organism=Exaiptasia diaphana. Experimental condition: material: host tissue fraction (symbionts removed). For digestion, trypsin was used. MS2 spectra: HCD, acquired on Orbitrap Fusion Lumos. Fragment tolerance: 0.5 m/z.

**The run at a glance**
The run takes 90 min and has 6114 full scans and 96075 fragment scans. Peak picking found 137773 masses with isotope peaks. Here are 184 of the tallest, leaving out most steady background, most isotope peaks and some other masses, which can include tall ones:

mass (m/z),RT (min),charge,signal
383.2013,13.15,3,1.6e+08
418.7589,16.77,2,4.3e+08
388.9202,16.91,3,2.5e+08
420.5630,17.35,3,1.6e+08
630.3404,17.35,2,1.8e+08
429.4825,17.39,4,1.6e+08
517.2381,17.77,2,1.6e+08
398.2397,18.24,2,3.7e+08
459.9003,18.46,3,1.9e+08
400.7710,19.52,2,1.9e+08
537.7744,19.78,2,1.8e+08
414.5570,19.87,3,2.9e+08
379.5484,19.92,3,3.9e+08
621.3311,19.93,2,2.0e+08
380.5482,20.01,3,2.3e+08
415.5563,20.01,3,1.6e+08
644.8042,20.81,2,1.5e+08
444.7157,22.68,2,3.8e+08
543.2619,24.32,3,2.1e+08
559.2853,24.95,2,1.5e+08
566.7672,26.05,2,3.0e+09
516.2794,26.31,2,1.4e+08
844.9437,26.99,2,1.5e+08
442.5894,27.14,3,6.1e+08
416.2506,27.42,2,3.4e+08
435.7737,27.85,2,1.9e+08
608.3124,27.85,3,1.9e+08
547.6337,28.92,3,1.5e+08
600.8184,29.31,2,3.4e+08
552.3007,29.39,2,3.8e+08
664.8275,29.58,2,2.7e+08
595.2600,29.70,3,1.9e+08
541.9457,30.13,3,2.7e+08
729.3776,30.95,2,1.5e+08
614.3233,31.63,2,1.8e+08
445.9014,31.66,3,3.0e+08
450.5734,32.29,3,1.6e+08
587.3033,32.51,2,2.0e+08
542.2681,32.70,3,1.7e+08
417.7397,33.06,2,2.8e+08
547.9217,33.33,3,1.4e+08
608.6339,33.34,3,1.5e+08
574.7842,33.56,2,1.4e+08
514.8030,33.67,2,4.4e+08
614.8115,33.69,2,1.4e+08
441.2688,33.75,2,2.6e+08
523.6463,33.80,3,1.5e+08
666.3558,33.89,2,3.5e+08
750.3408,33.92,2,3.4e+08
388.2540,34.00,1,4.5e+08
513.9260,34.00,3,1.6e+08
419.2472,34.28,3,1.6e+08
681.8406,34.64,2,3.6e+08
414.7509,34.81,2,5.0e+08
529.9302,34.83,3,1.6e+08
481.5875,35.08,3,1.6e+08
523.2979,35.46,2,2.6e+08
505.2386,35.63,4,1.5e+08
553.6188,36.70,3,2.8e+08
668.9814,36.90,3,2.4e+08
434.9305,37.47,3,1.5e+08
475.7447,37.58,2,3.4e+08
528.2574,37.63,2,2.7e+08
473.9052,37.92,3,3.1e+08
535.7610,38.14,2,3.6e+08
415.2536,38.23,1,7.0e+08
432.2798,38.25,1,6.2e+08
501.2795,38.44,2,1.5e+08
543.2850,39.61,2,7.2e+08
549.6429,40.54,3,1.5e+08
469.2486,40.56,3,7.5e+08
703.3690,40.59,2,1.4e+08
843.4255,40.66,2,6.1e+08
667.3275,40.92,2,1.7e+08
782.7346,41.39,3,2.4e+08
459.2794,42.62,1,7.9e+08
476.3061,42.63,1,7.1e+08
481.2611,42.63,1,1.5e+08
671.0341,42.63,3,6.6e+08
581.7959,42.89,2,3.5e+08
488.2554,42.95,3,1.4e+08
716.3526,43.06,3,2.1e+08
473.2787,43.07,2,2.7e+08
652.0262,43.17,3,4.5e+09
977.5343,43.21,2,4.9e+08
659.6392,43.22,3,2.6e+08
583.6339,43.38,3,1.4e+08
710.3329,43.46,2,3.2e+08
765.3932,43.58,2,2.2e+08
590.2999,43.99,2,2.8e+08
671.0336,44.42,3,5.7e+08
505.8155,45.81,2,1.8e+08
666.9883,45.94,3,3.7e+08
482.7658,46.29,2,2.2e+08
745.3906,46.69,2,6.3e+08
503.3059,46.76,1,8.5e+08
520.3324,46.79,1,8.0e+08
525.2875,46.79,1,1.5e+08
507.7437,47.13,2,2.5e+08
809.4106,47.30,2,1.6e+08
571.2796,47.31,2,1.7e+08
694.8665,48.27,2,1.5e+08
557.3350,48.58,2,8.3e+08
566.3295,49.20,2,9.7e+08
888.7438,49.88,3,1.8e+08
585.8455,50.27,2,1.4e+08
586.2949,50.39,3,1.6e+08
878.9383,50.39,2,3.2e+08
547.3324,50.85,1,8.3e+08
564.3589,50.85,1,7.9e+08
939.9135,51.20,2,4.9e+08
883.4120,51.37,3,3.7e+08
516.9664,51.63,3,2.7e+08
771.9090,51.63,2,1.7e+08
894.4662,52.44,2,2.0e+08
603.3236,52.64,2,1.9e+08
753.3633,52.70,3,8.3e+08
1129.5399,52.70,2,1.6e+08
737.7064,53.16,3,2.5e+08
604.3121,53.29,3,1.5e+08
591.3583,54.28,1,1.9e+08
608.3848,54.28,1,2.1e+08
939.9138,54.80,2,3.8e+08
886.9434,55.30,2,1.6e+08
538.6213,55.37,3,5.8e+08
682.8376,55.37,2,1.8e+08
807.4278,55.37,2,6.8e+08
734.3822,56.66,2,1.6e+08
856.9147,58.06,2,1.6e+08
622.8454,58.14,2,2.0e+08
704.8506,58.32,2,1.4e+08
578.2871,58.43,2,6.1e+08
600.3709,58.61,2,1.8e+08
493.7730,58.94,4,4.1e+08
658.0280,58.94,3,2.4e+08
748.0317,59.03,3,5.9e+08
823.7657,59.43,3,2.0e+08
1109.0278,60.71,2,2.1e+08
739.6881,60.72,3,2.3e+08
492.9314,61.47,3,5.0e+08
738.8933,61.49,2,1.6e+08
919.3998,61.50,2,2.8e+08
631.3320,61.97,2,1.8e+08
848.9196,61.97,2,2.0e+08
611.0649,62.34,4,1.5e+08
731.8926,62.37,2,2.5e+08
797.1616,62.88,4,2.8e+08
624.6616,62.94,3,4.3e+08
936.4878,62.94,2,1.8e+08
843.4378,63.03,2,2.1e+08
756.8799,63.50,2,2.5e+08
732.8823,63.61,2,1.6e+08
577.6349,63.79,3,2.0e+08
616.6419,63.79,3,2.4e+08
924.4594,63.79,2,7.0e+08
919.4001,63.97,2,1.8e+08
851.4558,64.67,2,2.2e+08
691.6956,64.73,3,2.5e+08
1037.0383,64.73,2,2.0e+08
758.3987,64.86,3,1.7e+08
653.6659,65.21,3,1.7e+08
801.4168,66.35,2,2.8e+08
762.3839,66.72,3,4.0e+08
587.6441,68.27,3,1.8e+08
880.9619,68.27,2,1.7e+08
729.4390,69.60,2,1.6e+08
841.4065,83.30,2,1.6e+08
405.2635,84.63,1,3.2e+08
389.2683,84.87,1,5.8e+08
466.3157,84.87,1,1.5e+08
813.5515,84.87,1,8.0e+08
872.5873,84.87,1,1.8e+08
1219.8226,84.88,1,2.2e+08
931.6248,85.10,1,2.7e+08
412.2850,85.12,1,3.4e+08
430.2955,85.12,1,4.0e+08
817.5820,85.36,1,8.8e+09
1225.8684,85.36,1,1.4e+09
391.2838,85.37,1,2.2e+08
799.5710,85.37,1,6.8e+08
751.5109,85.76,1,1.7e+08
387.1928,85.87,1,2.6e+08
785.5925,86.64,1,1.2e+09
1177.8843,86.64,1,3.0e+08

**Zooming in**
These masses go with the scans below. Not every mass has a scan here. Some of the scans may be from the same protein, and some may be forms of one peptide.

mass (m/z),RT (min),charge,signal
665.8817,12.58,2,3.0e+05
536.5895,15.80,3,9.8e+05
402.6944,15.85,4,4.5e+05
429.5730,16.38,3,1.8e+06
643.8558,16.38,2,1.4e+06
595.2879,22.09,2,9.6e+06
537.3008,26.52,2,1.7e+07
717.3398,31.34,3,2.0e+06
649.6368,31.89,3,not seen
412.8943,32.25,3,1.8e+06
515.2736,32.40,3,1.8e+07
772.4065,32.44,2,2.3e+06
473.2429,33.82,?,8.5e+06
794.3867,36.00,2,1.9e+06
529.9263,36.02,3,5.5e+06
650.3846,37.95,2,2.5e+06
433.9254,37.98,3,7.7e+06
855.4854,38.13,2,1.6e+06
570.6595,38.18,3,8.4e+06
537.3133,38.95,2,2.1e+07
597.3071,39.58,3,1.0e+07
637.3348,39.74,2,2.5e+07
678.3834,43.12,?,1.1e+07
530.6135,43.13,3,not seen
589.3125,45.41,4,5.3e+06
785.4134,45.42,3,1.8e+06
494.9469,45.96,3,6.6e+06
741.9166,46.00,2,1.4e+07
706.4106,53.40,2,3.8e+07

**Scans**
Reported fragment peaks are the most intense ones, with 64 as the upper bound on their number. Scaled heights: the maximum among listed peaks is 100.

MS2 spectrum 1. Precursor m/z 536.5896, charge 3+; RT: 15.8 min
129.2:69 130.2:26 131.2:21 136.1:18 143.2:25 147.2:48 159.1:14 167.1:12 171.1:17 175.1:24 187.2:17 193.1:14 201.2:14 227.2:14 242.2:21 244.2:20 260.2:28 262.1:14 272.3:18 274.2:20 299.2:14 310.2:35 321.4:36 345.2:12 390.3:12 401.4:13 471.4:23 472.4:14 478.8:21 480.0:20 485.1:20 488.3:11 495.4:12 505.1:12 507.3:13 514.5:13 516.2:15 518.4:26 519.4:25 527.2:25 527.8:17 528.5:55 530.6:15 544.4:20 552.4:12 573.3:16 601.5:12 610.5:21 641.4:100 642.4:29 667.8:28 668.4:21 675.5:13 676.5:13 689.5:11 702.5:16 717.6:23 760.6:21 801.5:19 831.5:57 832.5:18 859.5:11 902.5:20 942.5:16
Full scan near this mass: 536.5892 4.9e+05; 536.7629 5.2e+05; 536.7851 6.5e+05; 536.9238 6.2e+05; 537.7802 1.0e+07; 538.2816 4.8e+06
Explained peaks:
147.2 → y1
260.2 → y2
552.4 → y4
689.5 → y5
760.6 → y6
667.8 → y11²⁺
717.6 → y12²⁺
175.1 → b2
274.2 → b3
518.4 → b5
528.5 → b10²⁺
129.2 → y1-H2O
242.2 → y2-H2O
601.5 → b11-H2O²⁺ or y10-H2O²⁺
610.5 → b11²⁺ or y10²⁺
136.1 → imm(Y)
Matches:
1. SSVDEKDSAHYELK | 0.99

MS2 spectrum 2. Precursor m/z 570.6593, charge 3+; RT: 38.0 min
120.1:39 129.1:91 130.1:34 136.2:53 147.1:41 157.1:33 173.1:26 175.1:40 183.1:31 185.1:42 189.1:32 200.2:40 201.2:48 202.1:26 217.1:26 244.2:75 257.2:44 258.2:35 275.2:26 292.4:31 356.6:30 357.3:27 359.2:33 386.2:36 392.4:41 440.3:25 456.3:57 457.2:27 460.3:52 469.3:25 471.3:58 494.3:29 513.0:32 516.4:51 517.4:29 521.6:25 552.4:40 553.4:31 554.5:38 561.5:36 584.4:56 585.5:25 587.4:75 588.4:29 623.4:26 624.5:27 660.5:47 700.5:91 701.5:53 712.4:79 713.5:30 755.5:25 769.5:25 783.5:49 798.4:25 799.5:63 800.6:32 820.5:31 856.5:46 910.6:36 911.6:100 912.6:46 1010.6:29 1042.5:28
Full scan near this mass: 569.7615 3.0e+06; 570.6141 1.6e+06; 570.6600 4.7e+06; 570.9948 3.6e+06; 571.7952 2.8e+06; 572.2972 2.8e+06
Explained peaks:
147.1 → y1
275.2 → y2
516.4 → y4
587.4 → y5
700.5 → y6
799.5 → y7
471.3 → b4
584.4 → b5
712.4 → b6
356.6 → b6²⁺
783.5 → b7
392.4 → b7²⁺
911.6 → b8
456.3 → b8²⁺
1010.6 → b9
129.1 → y1-H2O
257.2 → y2-H2O
200.2 → a2
585.5 → b5 M+1
588.4 → y5 M+1
701.5 → y6 M+1
713.5 → b6 M+1
800.6 → y7 M+1
912.6 → b8 M+1
Matches:
1. ARNELQAQVLALQQK | 0.99

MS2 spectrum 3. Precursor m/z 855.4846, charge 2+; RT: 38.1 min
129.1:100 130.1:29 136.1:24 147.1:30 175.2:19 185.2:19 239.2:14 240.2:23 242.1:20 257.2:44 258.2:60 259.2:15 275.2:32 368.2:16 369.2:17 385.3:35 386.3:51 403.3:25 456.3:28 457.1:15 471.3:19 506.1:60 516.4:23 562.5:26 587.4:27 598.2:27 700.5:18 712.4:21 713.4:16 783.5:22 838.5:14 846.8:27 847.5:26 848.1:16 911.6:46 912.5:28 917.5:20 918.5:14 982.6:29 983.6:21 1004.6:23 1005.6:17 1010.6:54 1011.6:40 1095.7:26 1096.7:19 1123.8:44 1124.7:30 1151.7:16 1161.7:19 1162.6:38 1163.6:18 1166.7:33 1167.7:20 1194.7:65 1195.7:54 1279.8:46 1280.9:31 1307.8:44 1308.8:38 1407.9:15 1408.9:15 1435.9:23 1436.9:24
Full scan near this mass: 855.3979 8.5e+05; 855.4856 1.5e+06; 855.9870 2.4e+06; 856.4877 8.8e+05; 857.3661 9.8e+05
The same neutral mass as scan 2, at another charge and at about the same time. The peaks in common include that scan's b8, b8²⁺, b9, y1, y2, y4, y5 and y6.
Explained peaks:
147.1 → y1
275.2 → y2
403.3 → y3
516.4 → y4
587.4 → y5
700.5 → y6
471.3 → b4
712.4 → b6
783.5 → b7
911.6 → b8
456.3 → b8²⁺
1010.6 → b9
506.1 → b9²⁺
1123.8 → b10
562.5 → b10²⁺
1194.7 → b11
1307.8 → b12
1435.9 → b13
129.1 → y1-H2O
257.2 → y2-H2O
258.2 → y2-NH3
385.3 → y3-H2O
386.3 → y3-NH3
982.6 → a9
1095.7 → a10
846.8 → p-H2O²⁺
912.5 → b8 M+1
1011.6 → b9 M+1
1124.7 → b10 M+1
1195.7 → b11 M+1
1308.8 → b12 M+1
1436.9 → b13 M+1
Matches:
1. ARNELQAQVLALQQK | 0.99

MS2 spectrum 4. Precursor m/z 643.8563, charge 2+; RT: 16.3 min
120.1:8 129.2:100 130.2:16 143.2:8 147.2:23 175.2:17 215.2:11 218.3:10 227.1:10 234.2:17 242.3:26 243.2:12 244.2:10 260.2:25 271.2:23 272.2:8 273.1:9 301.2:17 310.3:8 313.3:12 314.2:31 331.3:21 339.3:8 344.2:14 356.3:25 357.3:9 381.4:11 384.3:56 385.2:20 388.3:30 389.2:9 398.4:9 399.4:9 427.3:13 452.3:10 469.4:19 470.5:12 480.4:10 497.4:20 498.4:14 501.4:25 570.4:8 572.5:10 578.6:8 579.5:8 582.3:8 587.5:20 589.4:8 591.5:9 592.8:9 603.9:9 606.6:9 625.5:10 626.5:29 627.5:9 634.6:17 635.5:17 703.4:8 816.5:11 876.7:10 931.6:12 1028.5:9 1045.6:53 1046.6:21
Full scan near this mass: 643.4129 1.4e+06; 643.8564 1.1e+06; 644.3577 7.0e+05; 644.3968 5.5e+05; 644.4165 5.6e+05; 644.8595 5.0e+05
Explained peaks:
147.2 → y1
234.2 → y2
589.4 → y5
703.4 → y6
816.5 → y7
931.6 → y8
1045.6 → y9
587.5 → y10²⁺
242.3 → b2
356.3 → b3
129.2 → y1-H2O
344.2 → y3-H2O
1028.5 → y9-NH3
578.6 → y10-H2O²⁺
339.3 → b3-NH3
357.3 → b3 M+1
1046.6 → y9 M+1
Matches:
1. LKNDLNNLQSK | 0.99

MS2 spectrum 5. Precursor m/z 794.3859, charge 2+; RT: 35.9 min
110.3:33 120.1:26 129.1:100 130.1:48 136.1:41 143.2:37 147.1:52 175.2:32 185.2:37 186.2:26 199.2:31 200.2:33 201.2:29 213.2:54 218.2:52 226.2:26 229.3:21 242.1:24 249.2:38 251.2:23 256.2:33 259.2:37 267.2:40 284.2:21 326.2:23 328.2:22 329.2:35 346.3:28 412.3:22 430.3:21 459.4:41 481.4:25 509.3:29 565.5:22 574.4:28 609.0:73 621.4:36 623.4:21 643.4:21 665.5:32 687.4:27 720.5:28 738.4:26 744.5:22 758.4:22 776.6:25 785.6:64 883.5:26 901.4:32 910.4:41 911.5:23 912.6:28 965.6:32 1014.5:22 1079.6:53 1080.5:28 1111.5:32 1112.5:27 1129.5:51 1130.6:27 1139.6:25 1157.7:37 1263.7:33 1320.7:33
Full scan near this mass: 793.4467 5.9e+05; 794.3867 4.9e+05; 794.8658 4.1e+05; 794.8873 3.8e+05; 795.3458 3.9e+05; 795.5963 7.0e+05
Explained peaks:
147.1 → y1
218.2 → y2
346.3 → y3
459.4 → y4
574.4 → y5
687.4 → y6
965.6 → y8
1079.6 → y9
609.0 → y10²⁺
665.5 → y11²⁺
259.2 → b2
509.3 → b4
623.4 → b5
738.4 → b6
901.4 → b7
1014.5 → b8
1129.5 → b9
565.5 → b9²⁺
129.1 → y1-H2O
200.2 → y2-H2O
328.2 → y3-H2O
242.1 → b2-NH3
883.5 → b7-H2O
1111.5 → b9-H2O
481.4 → a4
785.6 → p-H2O²⁺
110.3 → imm(H)
136.1 → imm(Y)
1080.5 → y9 M+1
1130.6 → b9 M+1
Matches:
1. EELHNDYIDLQAK | 0.99

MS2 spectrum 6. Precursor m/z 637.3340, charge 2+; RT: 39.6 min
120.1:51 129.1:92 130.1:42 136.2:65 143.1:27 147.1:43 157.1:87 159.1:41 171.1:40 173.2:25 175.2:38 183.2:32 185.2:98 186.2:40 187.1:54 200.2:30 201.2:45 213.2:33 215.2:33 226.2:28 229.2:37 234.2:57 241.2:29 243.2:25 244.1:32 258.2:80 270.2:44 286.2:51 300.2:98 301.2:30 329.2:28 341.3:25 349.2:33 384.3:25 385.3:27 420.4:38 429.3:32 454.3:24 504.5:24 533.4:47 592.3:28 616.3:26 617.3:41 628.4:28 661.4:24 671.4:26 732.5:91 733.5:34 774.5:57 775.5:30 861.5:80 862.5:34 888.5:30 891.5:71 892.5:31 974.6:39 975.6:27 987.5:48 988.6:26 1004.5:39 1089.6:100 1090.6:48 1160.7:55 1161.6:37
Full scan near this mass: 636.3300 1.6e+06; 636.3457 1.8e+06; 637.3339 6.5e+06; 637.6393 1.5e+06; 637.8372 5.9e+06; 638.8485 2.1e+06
Explained peaks:
147.1 → y1
234.2 → y2
349.2 → y3
420.4 → y4
533.4 → y5
661.4 → y6
732.5 → y7
861.5 → y8
974.6 → y9
1089.6 → y10
1160.7 → y11
185.2 → b2
300.2 → b3
157.1 → a2
385.3 → a4
628.4 → p-H2O²⁺
733.5 → y7 M+1
862.5 → y8 M+1
975.6 → y9 M+1
1090.6 → y10 M+1
1161.6 → y11 M+1
Matches:
1. IADLEAQLADSK | 0.99

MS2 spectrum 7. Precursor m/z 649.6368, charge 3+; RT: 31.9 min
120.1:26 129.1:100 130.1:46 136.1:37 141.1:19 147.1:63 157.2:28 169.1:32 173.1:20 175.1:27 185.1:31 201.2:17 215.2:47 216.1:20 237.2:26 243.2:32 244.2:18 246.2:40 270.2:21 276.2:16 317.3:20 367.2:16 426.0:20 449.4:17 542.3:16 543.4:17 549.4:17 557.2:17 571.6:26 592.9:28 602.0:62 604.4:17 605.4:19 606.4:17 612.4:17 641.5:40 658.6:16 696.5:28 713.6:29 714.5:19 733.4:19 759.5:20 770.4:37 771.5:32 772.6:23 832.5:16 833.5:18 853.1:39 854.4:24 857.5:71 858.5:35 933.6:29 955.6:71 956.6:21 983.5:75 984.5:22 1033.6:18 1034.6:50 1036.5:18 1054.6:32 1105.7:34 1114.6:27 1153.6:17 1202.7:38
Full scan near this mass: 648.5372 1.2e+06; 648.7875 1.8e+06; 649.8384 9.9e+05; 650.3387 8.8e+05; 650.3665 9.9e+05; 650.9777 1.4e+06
Explained peaks:
147.1 → y1
449.4 → y4
612.4 → y5
983.5 → y8
853.1 → y14²⁺
243.2 → b2
857.5 → b14²⁺
129.1 → y1-H2O
215.2 → a2
604.4 → b10²⁺ or y10-H2O²⁺
136.1 → imm(Y)
984.5 → y8 M+1
Matches:
1. LEYDNSELENKYTNSK | 0.99

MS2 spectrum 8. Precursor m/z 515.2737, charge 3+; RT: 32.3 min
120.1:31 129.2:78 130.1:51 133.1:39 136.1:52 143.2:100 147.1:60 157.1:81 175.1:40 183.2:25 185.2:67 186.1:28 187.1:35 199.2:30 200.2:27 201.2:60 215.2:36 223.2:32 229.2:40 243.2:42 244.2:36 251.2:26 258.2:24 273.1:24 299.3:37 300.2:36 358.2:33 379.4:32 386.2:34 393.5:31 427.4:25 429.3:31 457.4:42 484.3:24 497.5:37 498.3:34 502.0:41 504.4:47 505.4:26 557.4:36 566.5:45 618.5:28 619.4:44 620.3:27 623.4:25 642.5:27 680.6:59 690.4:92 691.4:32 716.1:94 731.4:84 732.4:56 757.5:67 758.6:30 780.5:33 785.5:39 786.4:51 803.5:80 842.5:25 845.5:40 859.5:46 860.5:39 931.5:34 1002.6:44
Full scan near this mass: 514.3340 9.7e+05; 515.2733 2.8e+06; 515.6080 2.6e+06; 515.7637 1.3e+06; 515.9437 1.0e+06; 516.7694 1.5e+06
Relative to scan 6, the neutral mass is about 270.15 Da heavier. The peaks in common include that scan's b2. Shifted by that mass: that scan's y2 to 504.4 (y4 here), y3 to 619.4 (y5 here), y4 to 690.4 (y6 here), y5 to 803.5 (y7 here), y6 to 931.5 (y8 here).
Explained peaks:
175.1 → y1
504.4 → y4
619.4 → y5
690.4 → y6
803.5 → y7
931.5 → y8
1002.6 → y9
502.0 → y9²⁺
566.5 → y10²⁺
680.6 → y12²⁺
716.1 → y13²⁺
185.2 → b2
157.1 → a2 or y1-H2O
691.4 → y6 M+1
Matches:
1. IADLEAQLADSKNR | 0.99

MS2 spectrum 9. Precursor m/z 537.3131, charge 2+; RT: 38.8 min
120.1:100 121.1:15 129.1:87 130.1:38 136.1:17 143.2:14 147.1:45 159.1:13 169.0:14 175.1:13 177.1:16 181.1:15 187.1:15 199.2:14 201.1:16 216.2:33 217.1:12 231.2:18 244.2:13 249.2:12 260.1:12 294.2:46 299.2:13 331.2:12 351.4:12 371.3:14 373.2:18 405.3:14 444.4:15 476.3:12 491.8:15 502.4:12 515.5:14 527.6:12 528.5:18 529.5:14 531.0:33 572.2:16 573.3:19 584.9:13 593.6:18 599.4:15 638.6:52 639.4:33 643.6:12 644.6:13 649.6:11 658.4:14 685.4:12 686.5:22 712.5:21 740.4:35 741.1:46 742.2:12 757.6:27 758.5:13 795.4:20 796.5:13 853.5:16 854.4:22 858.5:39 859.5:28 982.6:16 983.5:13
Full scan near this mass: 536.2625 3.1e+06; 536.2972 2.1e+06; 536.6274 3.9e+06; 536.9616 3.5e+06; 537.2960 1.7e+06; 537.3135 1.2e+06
Explained peaks:
147.1 → y1
260.1 → y2
331.2 → y3
444.4 → y4
573.3 → y5
686.5 → y6
757.6 → y7
858.5 → y8
216.2 → b2
129.1 → y1-H2O
199.2 → b2-NH3
299.2 → b3-H2O
371.3 → b4-NH3
528.5 → p-H2O²⁺
758.5 → y7 M+1
859.5 → y8 M+1
Matches:
1. SQTALEIALK | 0.99

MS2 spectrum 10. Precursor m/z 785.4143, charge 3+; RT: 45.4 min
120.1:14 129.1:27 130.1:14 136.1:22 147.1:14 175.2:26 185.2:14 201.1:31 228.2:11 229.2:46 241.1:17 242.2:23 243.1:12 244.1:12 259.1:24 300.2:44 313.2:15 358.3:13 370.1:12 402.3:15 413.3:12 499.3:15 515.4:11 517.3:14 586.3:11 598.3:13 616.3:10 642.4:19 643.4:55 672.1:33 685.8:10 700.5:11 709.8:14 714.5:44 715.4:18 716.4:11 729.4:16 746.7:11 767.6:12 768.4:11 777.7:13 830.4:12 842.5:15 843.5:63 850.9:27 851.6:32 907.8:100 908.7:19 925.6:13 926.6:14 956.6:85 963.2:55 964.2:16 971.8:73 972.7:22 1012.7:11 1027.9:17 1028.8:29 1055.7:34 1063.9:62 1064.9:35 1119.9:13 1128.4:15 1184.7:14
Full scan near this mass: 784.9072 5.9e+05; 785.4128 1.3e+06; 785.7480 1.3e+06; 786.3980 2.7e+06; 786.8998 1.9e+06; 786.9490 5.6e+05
Explained peaks:
175.2 → y1
402.3 → y3
358.3 → y6²⁺
830.4 → y7
672.1 → y11²⁺
729.4 → y12²⁺
850.9 → y14²⁺
907.8 → y15²⁺
971.8 → y16²⁺
1027.9 → y17²⁺
1063.9 → y18²⁺
709.8 → y18³⁺
1128.4 → y19²⁺
229.2 → b2
300.2 → b3
413.3 → b4
1012.7 → b9
201.1 → a2
Matches:
1. VEALQLENDKLRDDALEVQR | 0.99

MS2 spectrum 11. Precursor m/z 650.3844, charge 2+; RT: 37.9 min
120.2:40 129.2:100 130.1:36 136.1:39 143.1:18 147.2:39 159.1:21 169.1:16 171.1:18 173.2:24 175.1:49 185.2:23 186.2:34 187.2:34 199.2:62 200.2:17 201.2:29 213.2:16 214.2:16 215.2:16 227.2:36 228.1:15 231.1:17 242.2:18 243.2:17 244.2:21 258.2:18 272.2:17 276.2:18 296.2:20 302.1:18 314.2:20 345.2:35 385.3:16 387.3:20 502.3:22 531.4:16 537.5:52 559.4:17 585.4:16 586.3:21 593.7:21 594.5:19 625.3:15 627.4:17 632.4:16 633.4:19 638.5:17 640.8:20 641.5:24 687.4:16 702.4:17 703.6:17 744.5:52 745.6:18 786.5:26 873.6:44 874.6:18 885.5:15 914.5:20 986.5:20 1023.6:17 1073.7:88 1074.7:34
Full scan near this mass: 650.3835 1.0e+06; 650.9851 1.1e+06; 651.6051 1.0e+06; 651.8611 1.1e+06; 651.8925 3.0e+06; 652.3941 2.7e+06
Explained peaks:
175.1 → y1
345.2 → y3
559.4 → y5
687.4 → y6
744.5 → y7
873.6 → y8
986.5 → y9
1073.7 → y10
537.5 → y10²⁺
227.2 → b2
314.2 → b3
296.2 → b3-H2O
199.2 → a2
641.5 → p-H2O²⁺
745.6 → y7 M+1
874.6 → y8 M+1
1074.7 → y10 M+1
Matches:
1. IISLEGKVDGLR | 0.99

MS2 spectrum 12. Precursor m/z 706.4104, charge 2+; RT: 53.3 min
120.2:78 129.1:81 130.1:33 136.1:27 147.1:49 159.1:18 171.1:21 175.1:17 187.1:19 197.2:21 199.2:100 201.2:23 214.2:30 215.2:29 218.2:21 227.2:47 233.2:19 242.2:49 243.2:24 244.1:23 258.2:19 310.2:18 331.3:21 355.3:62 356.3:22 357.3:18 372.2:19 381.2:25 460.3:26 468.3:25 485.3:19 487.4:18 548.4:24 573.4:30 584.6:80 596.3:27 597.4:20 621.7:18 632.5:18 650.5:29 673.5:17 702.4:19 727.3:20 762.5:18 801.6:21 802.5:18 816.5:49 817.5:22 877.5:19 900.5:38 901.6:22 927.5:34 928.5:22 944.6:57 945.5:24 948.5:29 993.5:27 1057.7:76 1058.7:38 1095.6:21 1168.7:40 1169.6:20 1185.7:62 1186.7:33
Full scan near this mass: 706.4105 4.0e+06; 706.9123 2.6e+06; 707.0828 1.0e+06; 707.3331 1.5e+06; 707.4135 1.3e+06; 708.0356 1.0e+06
Explained peaks:
147.1 → y1
218.2 → y2
331.3 → y3
460.3 → y4
573.4 → y5
702.4 → y6
816.5 → y7
944.6 → y8
1057.7 → y9
1185.7 → y10
227.2 → b2
355.3 → b3
468.3 → b4
596.3 → b5
129.1 → y1-H2O
201.2 → y2-NH3
1168.7 → y10-NH3
199.2 → a2
817.5 → y7 M+1
945.5 → y8 M+1
1058.7 → y9 M+1
1169.6 → y10-NH3 M+1
1186.7 → y10 M+1
Matches:
1. IIQLQNELELAK | 0.99

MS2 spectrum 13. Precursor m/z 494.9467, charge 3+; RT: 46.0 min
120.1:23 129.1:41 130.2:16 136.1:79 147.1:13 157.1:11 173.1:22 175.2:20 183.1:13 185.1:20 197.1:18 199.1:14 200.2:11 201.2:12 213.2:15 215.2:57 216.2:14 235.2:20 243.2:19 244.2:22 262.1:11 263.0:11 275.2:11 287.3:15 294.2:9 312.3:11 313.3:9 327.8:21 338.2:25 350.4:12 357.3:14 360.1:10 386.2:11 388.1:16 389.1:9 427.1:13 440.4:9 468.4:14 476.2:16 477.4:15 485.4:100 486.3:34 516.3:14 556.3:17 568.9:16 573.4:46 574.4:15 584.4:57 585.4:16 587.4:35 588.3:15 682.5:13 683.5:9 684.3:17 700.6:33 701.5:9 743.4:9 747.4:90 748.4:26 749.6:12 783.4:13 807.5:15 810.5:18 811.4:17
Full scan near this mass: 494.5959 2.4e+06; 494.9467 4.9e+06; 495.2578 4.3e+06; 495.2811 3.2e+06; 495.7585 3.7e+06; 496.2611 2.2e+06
Compared with scan 3, this peptide measures about 227.14 Da lighter. Shared peaks include that scan's y1, y2, y4, y5 and y6. Moved by the same mass: scan 3's b4 to 244.2 (b2 here), b6 to 485.4 (b4 here), b7 to 556.3 (b5 here), b8 to 684.3 (b6 here), b9 to 783.4 (b7 here).
Explained peaks:
147.1 → y1
275.2 → y2
516.3 → y4
587.4 → y5
700.6 → y6
244.2 → b2
357.3 → b3
485.4 → b4
556.3 → b5
684.3 → b6
783.4 → b7
129.1 → y1-H2O
486.3 → b4 M+1
588.3 → y5 M+1
701.5 → y6 M+1
Matches:
1. NELQAQVLALQQK | 0.99

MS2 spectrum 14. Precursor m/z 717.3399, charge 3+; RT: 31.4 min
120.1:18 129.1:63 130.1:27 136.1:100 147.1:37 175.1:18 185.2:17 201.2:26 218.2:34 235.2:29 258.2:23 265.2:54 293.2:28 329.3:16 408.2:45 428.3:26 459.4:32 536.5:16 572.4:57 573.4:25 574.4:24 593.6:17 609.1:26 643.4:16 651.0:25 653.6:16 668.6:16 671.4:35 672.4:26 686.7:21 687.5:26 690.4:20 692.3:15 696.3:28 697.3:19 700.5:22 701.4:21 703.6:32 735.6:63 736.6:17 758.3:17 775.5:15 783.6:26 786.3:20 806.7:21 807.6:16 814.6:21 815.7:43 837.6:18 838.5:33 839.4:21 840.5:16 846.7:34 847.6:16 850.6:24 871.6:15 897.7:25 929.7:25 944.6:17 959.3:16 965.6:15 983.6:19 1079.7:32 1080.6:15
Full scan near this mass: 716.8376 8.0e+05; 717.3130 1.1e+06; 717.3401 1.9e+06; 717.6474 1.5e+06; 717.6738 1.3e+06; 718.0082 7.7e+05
Against scan 5, the neutral mass is about 562.24 Da heavier. The peaks in common include scan 5's y1, y2, y4, y5, y6, y8, y9 and y10²⁺. Moved by the same mass, divided by the ion's charge: that scan's b9²⁺ to 846.7 (b14²⁺ here).
Explained peaks:
147.1 → y1
218.2 → y2
459.4 → y4
574.4 → y5
687.5 → y6
850.6 → y7
965.6 → y8
1079.7 → y9
609.1 → y10²⁺
235.2 → b2
692.3 → b6
536.5 → b9²⁺
593.6 → b10²⁺
651.0 → b11²⁺
846.7 → b14²⁺
129.1 → y1-H2O
201.2 → y2-NH3
329.3 → y3-NH3
837.6 → b14-H2O²⁺
120.1 → a1
136.1 → imm(Y)
1080.6 → y9 M+1
Matches:
1. M(ox)SAEKEELHNDYIDLQAK | 0.99

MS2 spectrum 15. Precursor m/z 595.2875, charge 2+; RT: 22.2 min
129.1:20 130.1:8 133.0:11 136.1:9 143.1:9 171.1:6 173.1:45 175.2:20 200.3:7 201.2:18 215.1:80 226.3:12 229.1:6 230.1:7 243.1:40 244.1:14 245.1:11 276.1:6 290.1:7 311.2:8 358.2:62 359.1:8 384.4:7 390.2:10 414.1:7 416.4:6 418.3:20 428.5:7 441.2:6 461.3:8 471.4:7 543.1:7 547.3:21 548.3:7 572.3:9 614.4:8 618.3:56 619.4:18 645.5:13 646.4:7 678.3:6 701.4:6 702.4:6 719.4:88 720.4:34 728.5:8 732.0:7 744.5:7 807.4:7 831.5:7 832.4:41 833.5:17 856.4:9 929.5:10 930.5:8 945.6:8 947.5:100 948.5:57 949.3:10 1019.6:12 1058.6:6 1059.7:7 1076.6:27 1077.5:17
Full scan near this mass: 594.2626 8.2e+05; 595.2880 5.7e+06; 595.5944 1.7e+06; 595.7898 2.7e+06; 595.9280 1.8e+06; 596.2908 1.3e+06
Explained peaks:
175.2 → y1
418.3 → y3
547.3 → y4
618.3 → y5
719.4 → y6
832.4 → y7
947.5 → y8
1076.6 → y9
243.1 → b2
358.2 → b3
471.4 → b4
572.3 → b5
701.4 → y6-H2O
929.5 → y8-H2O
1058.6 → y9-H2O
215.1 → a2
744.5 → a7
359.1 → b3 M+1
548.3 → y4 M+1
619.4 → y5 M+1
720.4 → y6 M+1
833.5 → y7 M+1
948.5 → y8 M+1
1077.5 → y9 M+1
Matches:
1. LEDLTAENER | 0.99

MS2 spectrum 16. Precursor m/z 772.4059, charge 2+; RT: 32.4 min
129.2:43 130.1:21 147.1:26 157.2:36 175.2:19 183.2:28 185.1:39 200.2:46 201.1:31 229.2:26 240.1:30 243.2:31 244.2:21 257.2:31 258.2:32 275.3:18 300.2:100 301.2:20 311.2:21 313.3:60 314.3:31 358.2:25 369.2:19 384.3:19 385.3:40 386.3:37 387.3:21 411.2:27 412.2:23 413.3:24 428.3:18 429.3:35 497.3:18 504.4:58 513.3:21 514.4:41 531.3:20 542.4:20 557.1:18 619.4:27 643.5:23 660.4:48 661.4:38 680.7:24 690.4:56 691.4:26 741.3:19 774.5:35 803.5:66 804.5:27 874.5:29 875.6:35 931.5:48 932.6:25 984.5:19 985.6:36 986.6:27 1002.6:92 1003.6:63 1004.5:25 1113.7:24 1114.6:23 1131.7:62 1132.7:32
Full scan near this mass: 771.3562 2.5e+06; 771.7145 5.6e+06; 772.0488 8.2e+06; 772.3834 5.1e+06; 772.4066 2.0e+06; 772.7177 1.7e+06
Same neutral mass as scan 8, in a different charge state and at about the same time. Shared peaks include scan 8's y1, y4, y5, y6, y7, y8, y9 and y12²⁺.
Explained peaks:
175.2 → y1
504.4 → y4
619.4 → y5
690.4 → y6
803.5 → y7
931.5 → y8
1002.6 → y9
1131.7 → y10
680.7 → y12²⁺
185.1 → b2
300.2 → b3
413.3 → b4
542.4 → b5
741.3 → b7
157.2 → a2
385.3 → a4
514.4 → a5
691.4 → y6 M+1
804.5 → y7 M+1
932.6 → y8 M+1
1003.6 → y9 M+1
1132.7 → y10 M+1
Matches:
1. IADLEAQLADSKNR | 0.99

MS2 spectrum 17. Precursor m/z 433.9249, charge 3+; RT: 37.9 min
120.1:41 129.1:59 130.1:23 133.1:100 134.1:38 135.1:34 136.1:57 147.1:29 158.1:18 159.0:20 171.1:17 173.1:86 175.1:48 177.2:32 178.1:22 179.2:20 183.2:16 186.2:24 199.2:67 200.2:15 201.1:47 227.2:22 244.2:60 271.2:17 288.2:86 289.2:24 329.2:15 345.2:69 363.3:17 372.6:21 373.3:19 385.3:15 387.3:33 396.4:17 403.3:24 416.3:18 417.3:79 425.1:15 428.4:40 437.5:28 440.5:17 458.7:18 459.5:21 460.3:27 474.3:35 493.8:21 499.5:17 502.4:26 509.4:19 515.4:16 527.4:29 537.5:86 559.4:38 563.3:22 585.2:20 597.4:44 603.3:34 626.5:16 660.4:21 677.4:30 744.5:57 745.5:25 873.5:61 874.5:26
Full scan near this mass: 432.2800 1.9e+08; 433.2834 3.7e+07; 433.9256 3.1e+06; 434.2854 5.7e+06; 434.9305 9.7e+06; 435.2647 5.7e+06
Same neutral mass as scan 11, at another charge and at about the same time. Recurring here: scan 11's b2, y1, y3, y5, y7, y8 and y10²⁺.
Explained peaks:
175.1 → y1
288.2 → y2
345.2 → y3
173.1 → y3²⁺
460.3 → y4
559.4 → y5
744.5 → y7
873.5 → y8
437.5 → y8²⁺
493.8 → y9²⁺
537.5 → y10²⁺
227.2 → b2
563.3 → b11²⁺
158.1 → y1-NH3
271.2 → y2-NH3
199.2 → a2
745.5 → y7 M+1
874.5 → y8 M+1
Matches:
1. IISLEGKVDGLR | 0.99

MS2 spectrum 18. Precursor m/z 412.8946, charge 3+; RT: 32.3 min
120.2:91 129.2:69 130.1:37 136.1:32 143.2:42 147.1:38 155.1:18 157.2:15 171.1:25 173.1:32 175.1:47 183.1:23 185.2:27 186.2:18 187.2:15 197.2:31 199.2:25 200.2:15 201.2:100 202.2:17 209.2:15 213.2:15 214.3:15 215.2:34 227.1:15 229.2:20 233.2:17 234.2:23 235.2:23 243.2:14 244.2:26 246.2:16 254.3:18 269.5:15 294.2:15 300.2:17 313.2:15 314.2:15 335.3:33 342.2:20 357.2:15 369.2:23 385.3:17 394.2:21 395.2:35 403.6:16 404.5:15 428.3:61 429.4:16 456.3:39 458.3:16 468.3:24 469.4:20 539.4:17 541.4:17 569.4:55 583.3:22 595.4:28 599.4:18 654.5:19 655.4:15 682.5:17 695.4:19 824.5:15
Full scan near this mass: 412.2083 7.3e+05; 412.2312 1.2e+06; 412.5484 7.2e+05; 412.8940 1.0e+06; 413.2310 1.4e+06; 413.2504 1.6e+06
Explained peaks:
175.1 → y1
369.2 → y2
468.3 → y3
695.4 → y5
824.5 → y6
569.4 → y9²⁺
171.1 → b2
300.2 → b3
157.2 → y1-H2O
395.2 → b4-H2O
143.2 → a2
385.3 → b7²⁺ or a4
Matches:
1. VAELENLVH(cam)R | 0.90

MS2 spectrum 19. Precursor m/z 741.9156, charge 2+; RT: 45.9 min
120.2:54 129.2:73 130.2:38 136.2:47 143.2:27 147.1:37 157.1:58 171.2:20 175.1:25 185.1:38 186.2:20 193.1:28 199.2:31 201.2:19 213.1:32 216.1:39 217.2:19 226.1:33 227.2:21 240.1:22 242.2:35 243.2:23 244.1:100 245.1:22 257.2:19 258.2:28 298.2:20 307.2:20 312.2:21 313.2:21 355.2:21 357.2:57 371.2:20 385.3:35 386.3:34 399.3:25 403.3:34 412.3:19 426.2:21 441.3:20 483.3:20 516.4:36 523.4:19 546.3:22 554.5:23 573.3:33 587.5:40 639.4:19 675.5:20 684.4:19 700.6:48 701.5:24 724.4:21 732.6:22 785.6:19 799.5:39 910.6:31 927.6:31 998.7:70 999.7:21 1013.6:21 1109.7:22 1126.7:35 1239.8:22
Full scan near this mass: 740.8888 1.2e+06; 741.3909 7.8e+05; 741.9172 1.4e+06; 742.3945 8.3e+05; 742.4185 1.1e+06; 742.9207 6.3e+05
Same neutral mass as scan 13, at another charge and at about the same time. Recurring here: scan 13's b2, b3, b6, y1, y4, y5 and y6.
Explained peaks:
147.1 → y1
403.3 → y3
516.4 → y4
587.5 → y5
700.6 → y6
799.5 → y7
927.6 → y8
998.7 → y9
1126.7 → y10
1239.8 → y11
244.1 → b2
357.2 → b3
684.4 → b6
129.2 → y1-H2O
257.2 → y2-H2O
258.2 → y2-NH3
385.3 → y3-H2O
1109.7 → y10-NH3
226.1 → b2-H2O
216.1 → a2
701.5 → y6 M+1
999.7 → y9 M+1
Matches:
1. NELQAQVLALQQK | 0.99

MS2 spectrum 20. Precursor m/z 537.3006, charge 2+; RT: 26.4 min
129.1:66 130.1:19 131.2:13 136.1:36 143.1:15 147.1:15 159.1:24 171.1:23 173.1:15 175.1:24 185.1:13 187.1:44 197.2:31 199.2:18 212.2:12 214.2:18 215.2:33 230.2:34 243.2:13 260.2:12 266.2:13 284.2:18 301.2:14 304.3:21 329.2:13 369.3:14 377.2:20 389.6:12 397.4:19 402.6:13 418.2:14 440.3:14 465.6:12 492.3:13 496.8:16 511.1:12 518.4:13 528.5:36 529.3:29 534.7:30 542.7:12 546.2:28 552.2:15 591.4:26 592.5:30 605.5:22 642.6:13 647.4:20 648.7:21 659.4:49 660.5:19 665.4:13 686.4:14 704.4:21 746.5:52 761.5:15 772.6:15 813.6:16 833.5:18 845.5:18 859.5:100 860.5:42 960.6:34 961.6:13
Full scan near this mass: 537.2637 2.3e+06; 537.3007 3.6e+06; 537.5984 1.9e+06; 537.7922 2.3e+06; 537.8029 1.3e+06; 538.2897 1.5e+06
Explained peaks:
175.1 → y1
304.3 → y2
418.2 → y3
546.2 → y4
659.4 → y5
772.6 → y6
859.5 → y7
960.6 → y8
215.2 → b2
197.2 → b2-H2O
284.2 → b3-H2O
187.1 → a2
528.5 → p-H2O²⁺
660.5 → y5 M+1
860.5 → y7 M+1
961.6 → y8 M+1
Matches:
1. ITSLLQNER | 0.99

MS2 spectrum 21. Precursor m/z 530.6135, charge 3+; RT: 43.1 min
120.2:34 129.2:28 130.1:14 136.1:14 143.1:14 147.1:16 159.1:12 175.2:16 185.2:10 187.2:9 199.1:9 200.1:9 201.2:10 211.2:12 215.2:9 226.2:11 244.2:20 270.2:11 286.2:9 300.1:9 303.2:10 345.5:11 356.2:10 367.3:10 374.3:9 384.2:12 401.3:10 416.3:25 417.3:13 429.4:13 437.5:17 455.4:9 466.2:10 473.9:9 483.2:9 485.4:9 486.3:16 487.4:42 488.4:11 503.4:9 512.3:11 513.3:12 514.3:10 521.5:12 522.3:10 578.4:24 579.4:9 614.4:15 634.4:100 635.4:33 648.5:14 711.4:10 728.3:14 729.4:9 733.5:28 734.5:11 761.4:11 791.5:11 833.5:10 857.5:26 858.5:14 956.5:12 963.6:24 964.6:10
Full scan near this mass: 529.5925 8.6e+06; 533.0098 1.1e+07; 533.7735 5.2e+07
Explained peaks:
175.2 → y1
303.2 → y2
416.3 → y3
487.4 → y4
634.4 → y5
733.5 → y6
367.3 → y6²⁺
244.2 → b2
187.2 → b3²⁺
486.3 → b4
614.4 → b5
728.3 → b6
857.5 → b7
429.4 → b7²⁺
956.5 → b8
286.2 → y2-NH3
226.2 → b2-H2O
120.2 → imm(F)
488.4 → y4 M+1
635.4 → y5 M+1
729.4 → b6 M+1
734.5 → y6 M+1
858.5 → b7 M+1
Matches:
1. KDELQNEVFALQR | 0.99

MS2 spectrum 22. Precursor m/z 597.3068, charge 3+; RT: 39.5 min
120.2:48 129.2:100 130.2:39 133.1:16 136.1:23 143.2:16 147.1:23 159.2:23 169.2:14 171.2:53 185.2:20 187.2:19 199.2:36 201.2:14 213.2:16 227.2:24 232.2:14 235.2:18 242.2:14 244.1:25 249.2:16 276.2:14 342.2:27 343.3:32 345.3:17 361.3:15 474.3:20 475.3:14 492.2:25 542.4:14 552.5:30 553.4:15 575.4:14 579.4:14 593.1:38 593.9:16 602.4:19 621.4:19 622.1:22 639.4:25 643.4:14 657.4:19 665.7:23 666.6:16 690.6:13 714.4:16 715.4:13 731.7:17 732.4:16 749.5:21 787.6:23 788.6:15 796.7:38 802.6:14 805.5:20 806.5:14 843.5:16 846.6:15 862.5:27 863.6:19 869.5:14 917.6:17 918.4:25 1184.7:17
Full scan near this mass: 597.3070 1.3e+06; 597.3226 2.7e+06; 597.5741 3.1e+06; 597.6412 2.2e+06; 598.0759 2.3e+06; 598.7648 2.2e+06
Explained peaks:
232.2 → y2
361.3 → y3
474.3 → y4
602.4 → y5
749.5 → y6
862.5 → y7
796.7 → y13²⁺
199.2 → b2
171.2 → a2
657.4 → a6
343.3 → b6²⁺ or y3-H2O
120.2 → imm(F)
863.6 → y7 M+1
Matches:
1. VVEDQNNEIFKLEGR | 0.99

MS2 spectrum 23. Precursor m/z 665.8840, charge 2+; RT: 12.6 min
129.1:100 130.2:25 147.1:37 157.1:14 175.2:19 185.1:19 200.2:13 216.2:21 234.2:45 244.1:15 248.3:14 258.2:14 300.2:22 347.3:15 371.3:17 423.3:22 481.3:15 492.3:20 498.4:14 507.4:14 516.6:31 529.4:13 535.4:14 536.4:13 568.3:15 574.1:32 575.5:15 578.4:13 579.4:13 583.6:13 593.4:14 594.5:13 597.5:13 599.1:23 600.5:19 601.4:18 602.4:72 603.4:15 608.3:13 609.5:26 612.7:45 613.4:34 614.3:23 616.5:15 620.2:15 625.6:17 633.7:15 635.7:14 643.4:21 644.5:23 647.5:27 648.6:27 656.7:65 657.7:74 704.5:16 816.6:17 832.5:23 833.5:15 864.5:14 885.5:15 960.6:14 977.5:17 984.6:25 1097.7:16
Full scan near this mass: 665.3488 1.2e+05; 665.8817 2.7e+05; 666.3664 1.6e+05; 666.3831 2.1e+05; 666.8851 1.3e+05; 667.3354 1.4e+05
Explained peaks:
147.1 → y1
234.2 → y2
347.3 → y3
575.5 → y5
704.5 → y6
832.5 → y7
960.6 → y8
516.6 → y9²⁺
574.1 → y10²⁺
185.1 → b2
300.2 → b3
371.3 → b4
885.5 → b8
984.6 → b9
1097.7 → b10
129.1 → y1-H2O
216.2 → y2-H2O
157.1 → a2
609.5 → y11²⁺ or b6-H2O
656.7 → p-H2O²⁺
833.5 → y7 M+1
Matches:
1. LADAKKEEVISK | 0.99

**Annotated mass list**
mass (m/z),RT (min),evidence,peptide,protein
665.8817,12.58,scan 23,LADAKKEEVISK,Uncharacterized protein (A0A913XCH2)
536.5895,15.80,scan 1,SSVDEKDSAHYELK,Uncharacterized protein (A0A913XCH2)
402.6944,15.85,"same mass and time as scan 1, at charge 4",SSVDEKDSAHYELK,Uncharacterized protein (A0A913XCH2)
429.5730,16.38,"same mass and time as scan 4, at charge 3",LKNDLNNLQSK,Uncharacterized protein (A0A913XCH2)
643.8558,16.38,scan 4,LKNDLNNLQSK,Uncharacterized protein (A0A913XCH2)
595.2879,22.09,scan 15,LEDLTAENER,Uncharacterized protein (A0A913XCH2)
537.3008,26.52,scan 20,ITSLLQNER,Uncharacterized protein (A0A913XCH2)
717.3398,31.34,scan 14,M(ox)SAEKEELHNDYIDLQAK,Uncharacterized protein (A0A913XCH2)
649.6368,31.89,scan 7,LEYDNSELENKYTNSK,Uncharacterized protein (A0A913XCH2)
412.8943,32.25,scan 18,VAELENLVH(cam)R,Uncharacterized protein (A0A913XCH2)
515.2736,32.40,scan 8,IADLEAQLADSKNR,Uncharacterized protein (A0A913XCH2)
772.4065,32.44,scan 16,IADLEAQLADSKNR,Uncharacterized protein (A0A913XCH2)
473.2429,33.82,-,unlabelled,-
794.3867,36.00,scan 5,EELHNDYIDLQAK,Uncharacterized protein (A0A913XCH2)
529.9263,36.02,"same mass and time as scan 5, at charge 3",EELHNDYIDLQAK,Uncharacterized protein (A0A913XCH2)
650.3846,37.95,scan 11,IISLEGKVDGLR,Uncharacterized protein (A0A913XCH2)
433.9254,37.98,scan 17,IISLEGKVDGLR,Uncharacterized protein (A0A913XCH2)
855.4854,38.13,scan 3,ARNELQAQVLALQQK,Uncharacterized protein (A0A913XCH2)
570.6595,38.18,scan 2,ARNELQAQVLALQQK,Uncharacterized protein (A0A913XCH2)
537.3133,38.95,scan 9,SQTALEIALK,Uncharacterized protein (A0A913XCH2)
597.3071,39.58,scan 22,VVEDQNNEIFKLEGR,Uncharacterized protein (A0A913XCH2)
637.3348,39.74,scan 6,IADLEAQLADSK,Uncharacterized protein (A0A913XCH2)
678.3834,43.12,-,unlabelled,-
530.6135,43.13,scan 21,KDELQNEVFALQR,Uncharacterized protein (A0A913XCH2)
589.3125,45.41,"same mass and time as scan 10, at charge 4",VEALQLENDKLRDDALEVQR,Uncharacterized protein (A0A913XCH2)
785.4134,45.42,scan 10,VEALQLENDKLRDDALEVQR,Uncharacterized protein (A0A913XCH2)
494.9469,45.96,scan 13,NELQAQVLALQQK,Uncharacterized protein (A0A913XCH2)
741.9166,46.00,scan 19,NELQAQVLALQQK,Uncharacterized protein (A0A913XCH2)
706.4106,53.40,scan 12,IIQLQNELELAK,Uncharacterized protein (A0A913XCH2)

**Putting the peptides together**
- Scans 1, 2, 3, 4, 5, 6, 7, 8, 9, 10, 11, 12, 13, 14, 15, 16, 17, 18, 19, 20, 21, 22 and 23: 19 peptides of Uncharacterized protein (A0A913XCH2). These scans cover residues 207-234, 298-309, 320-331, 337-346, 376-388, 404-412, 418-443, 489-514, 548-558, 593-627, 638-651 and 670-684 of its 3012 residues.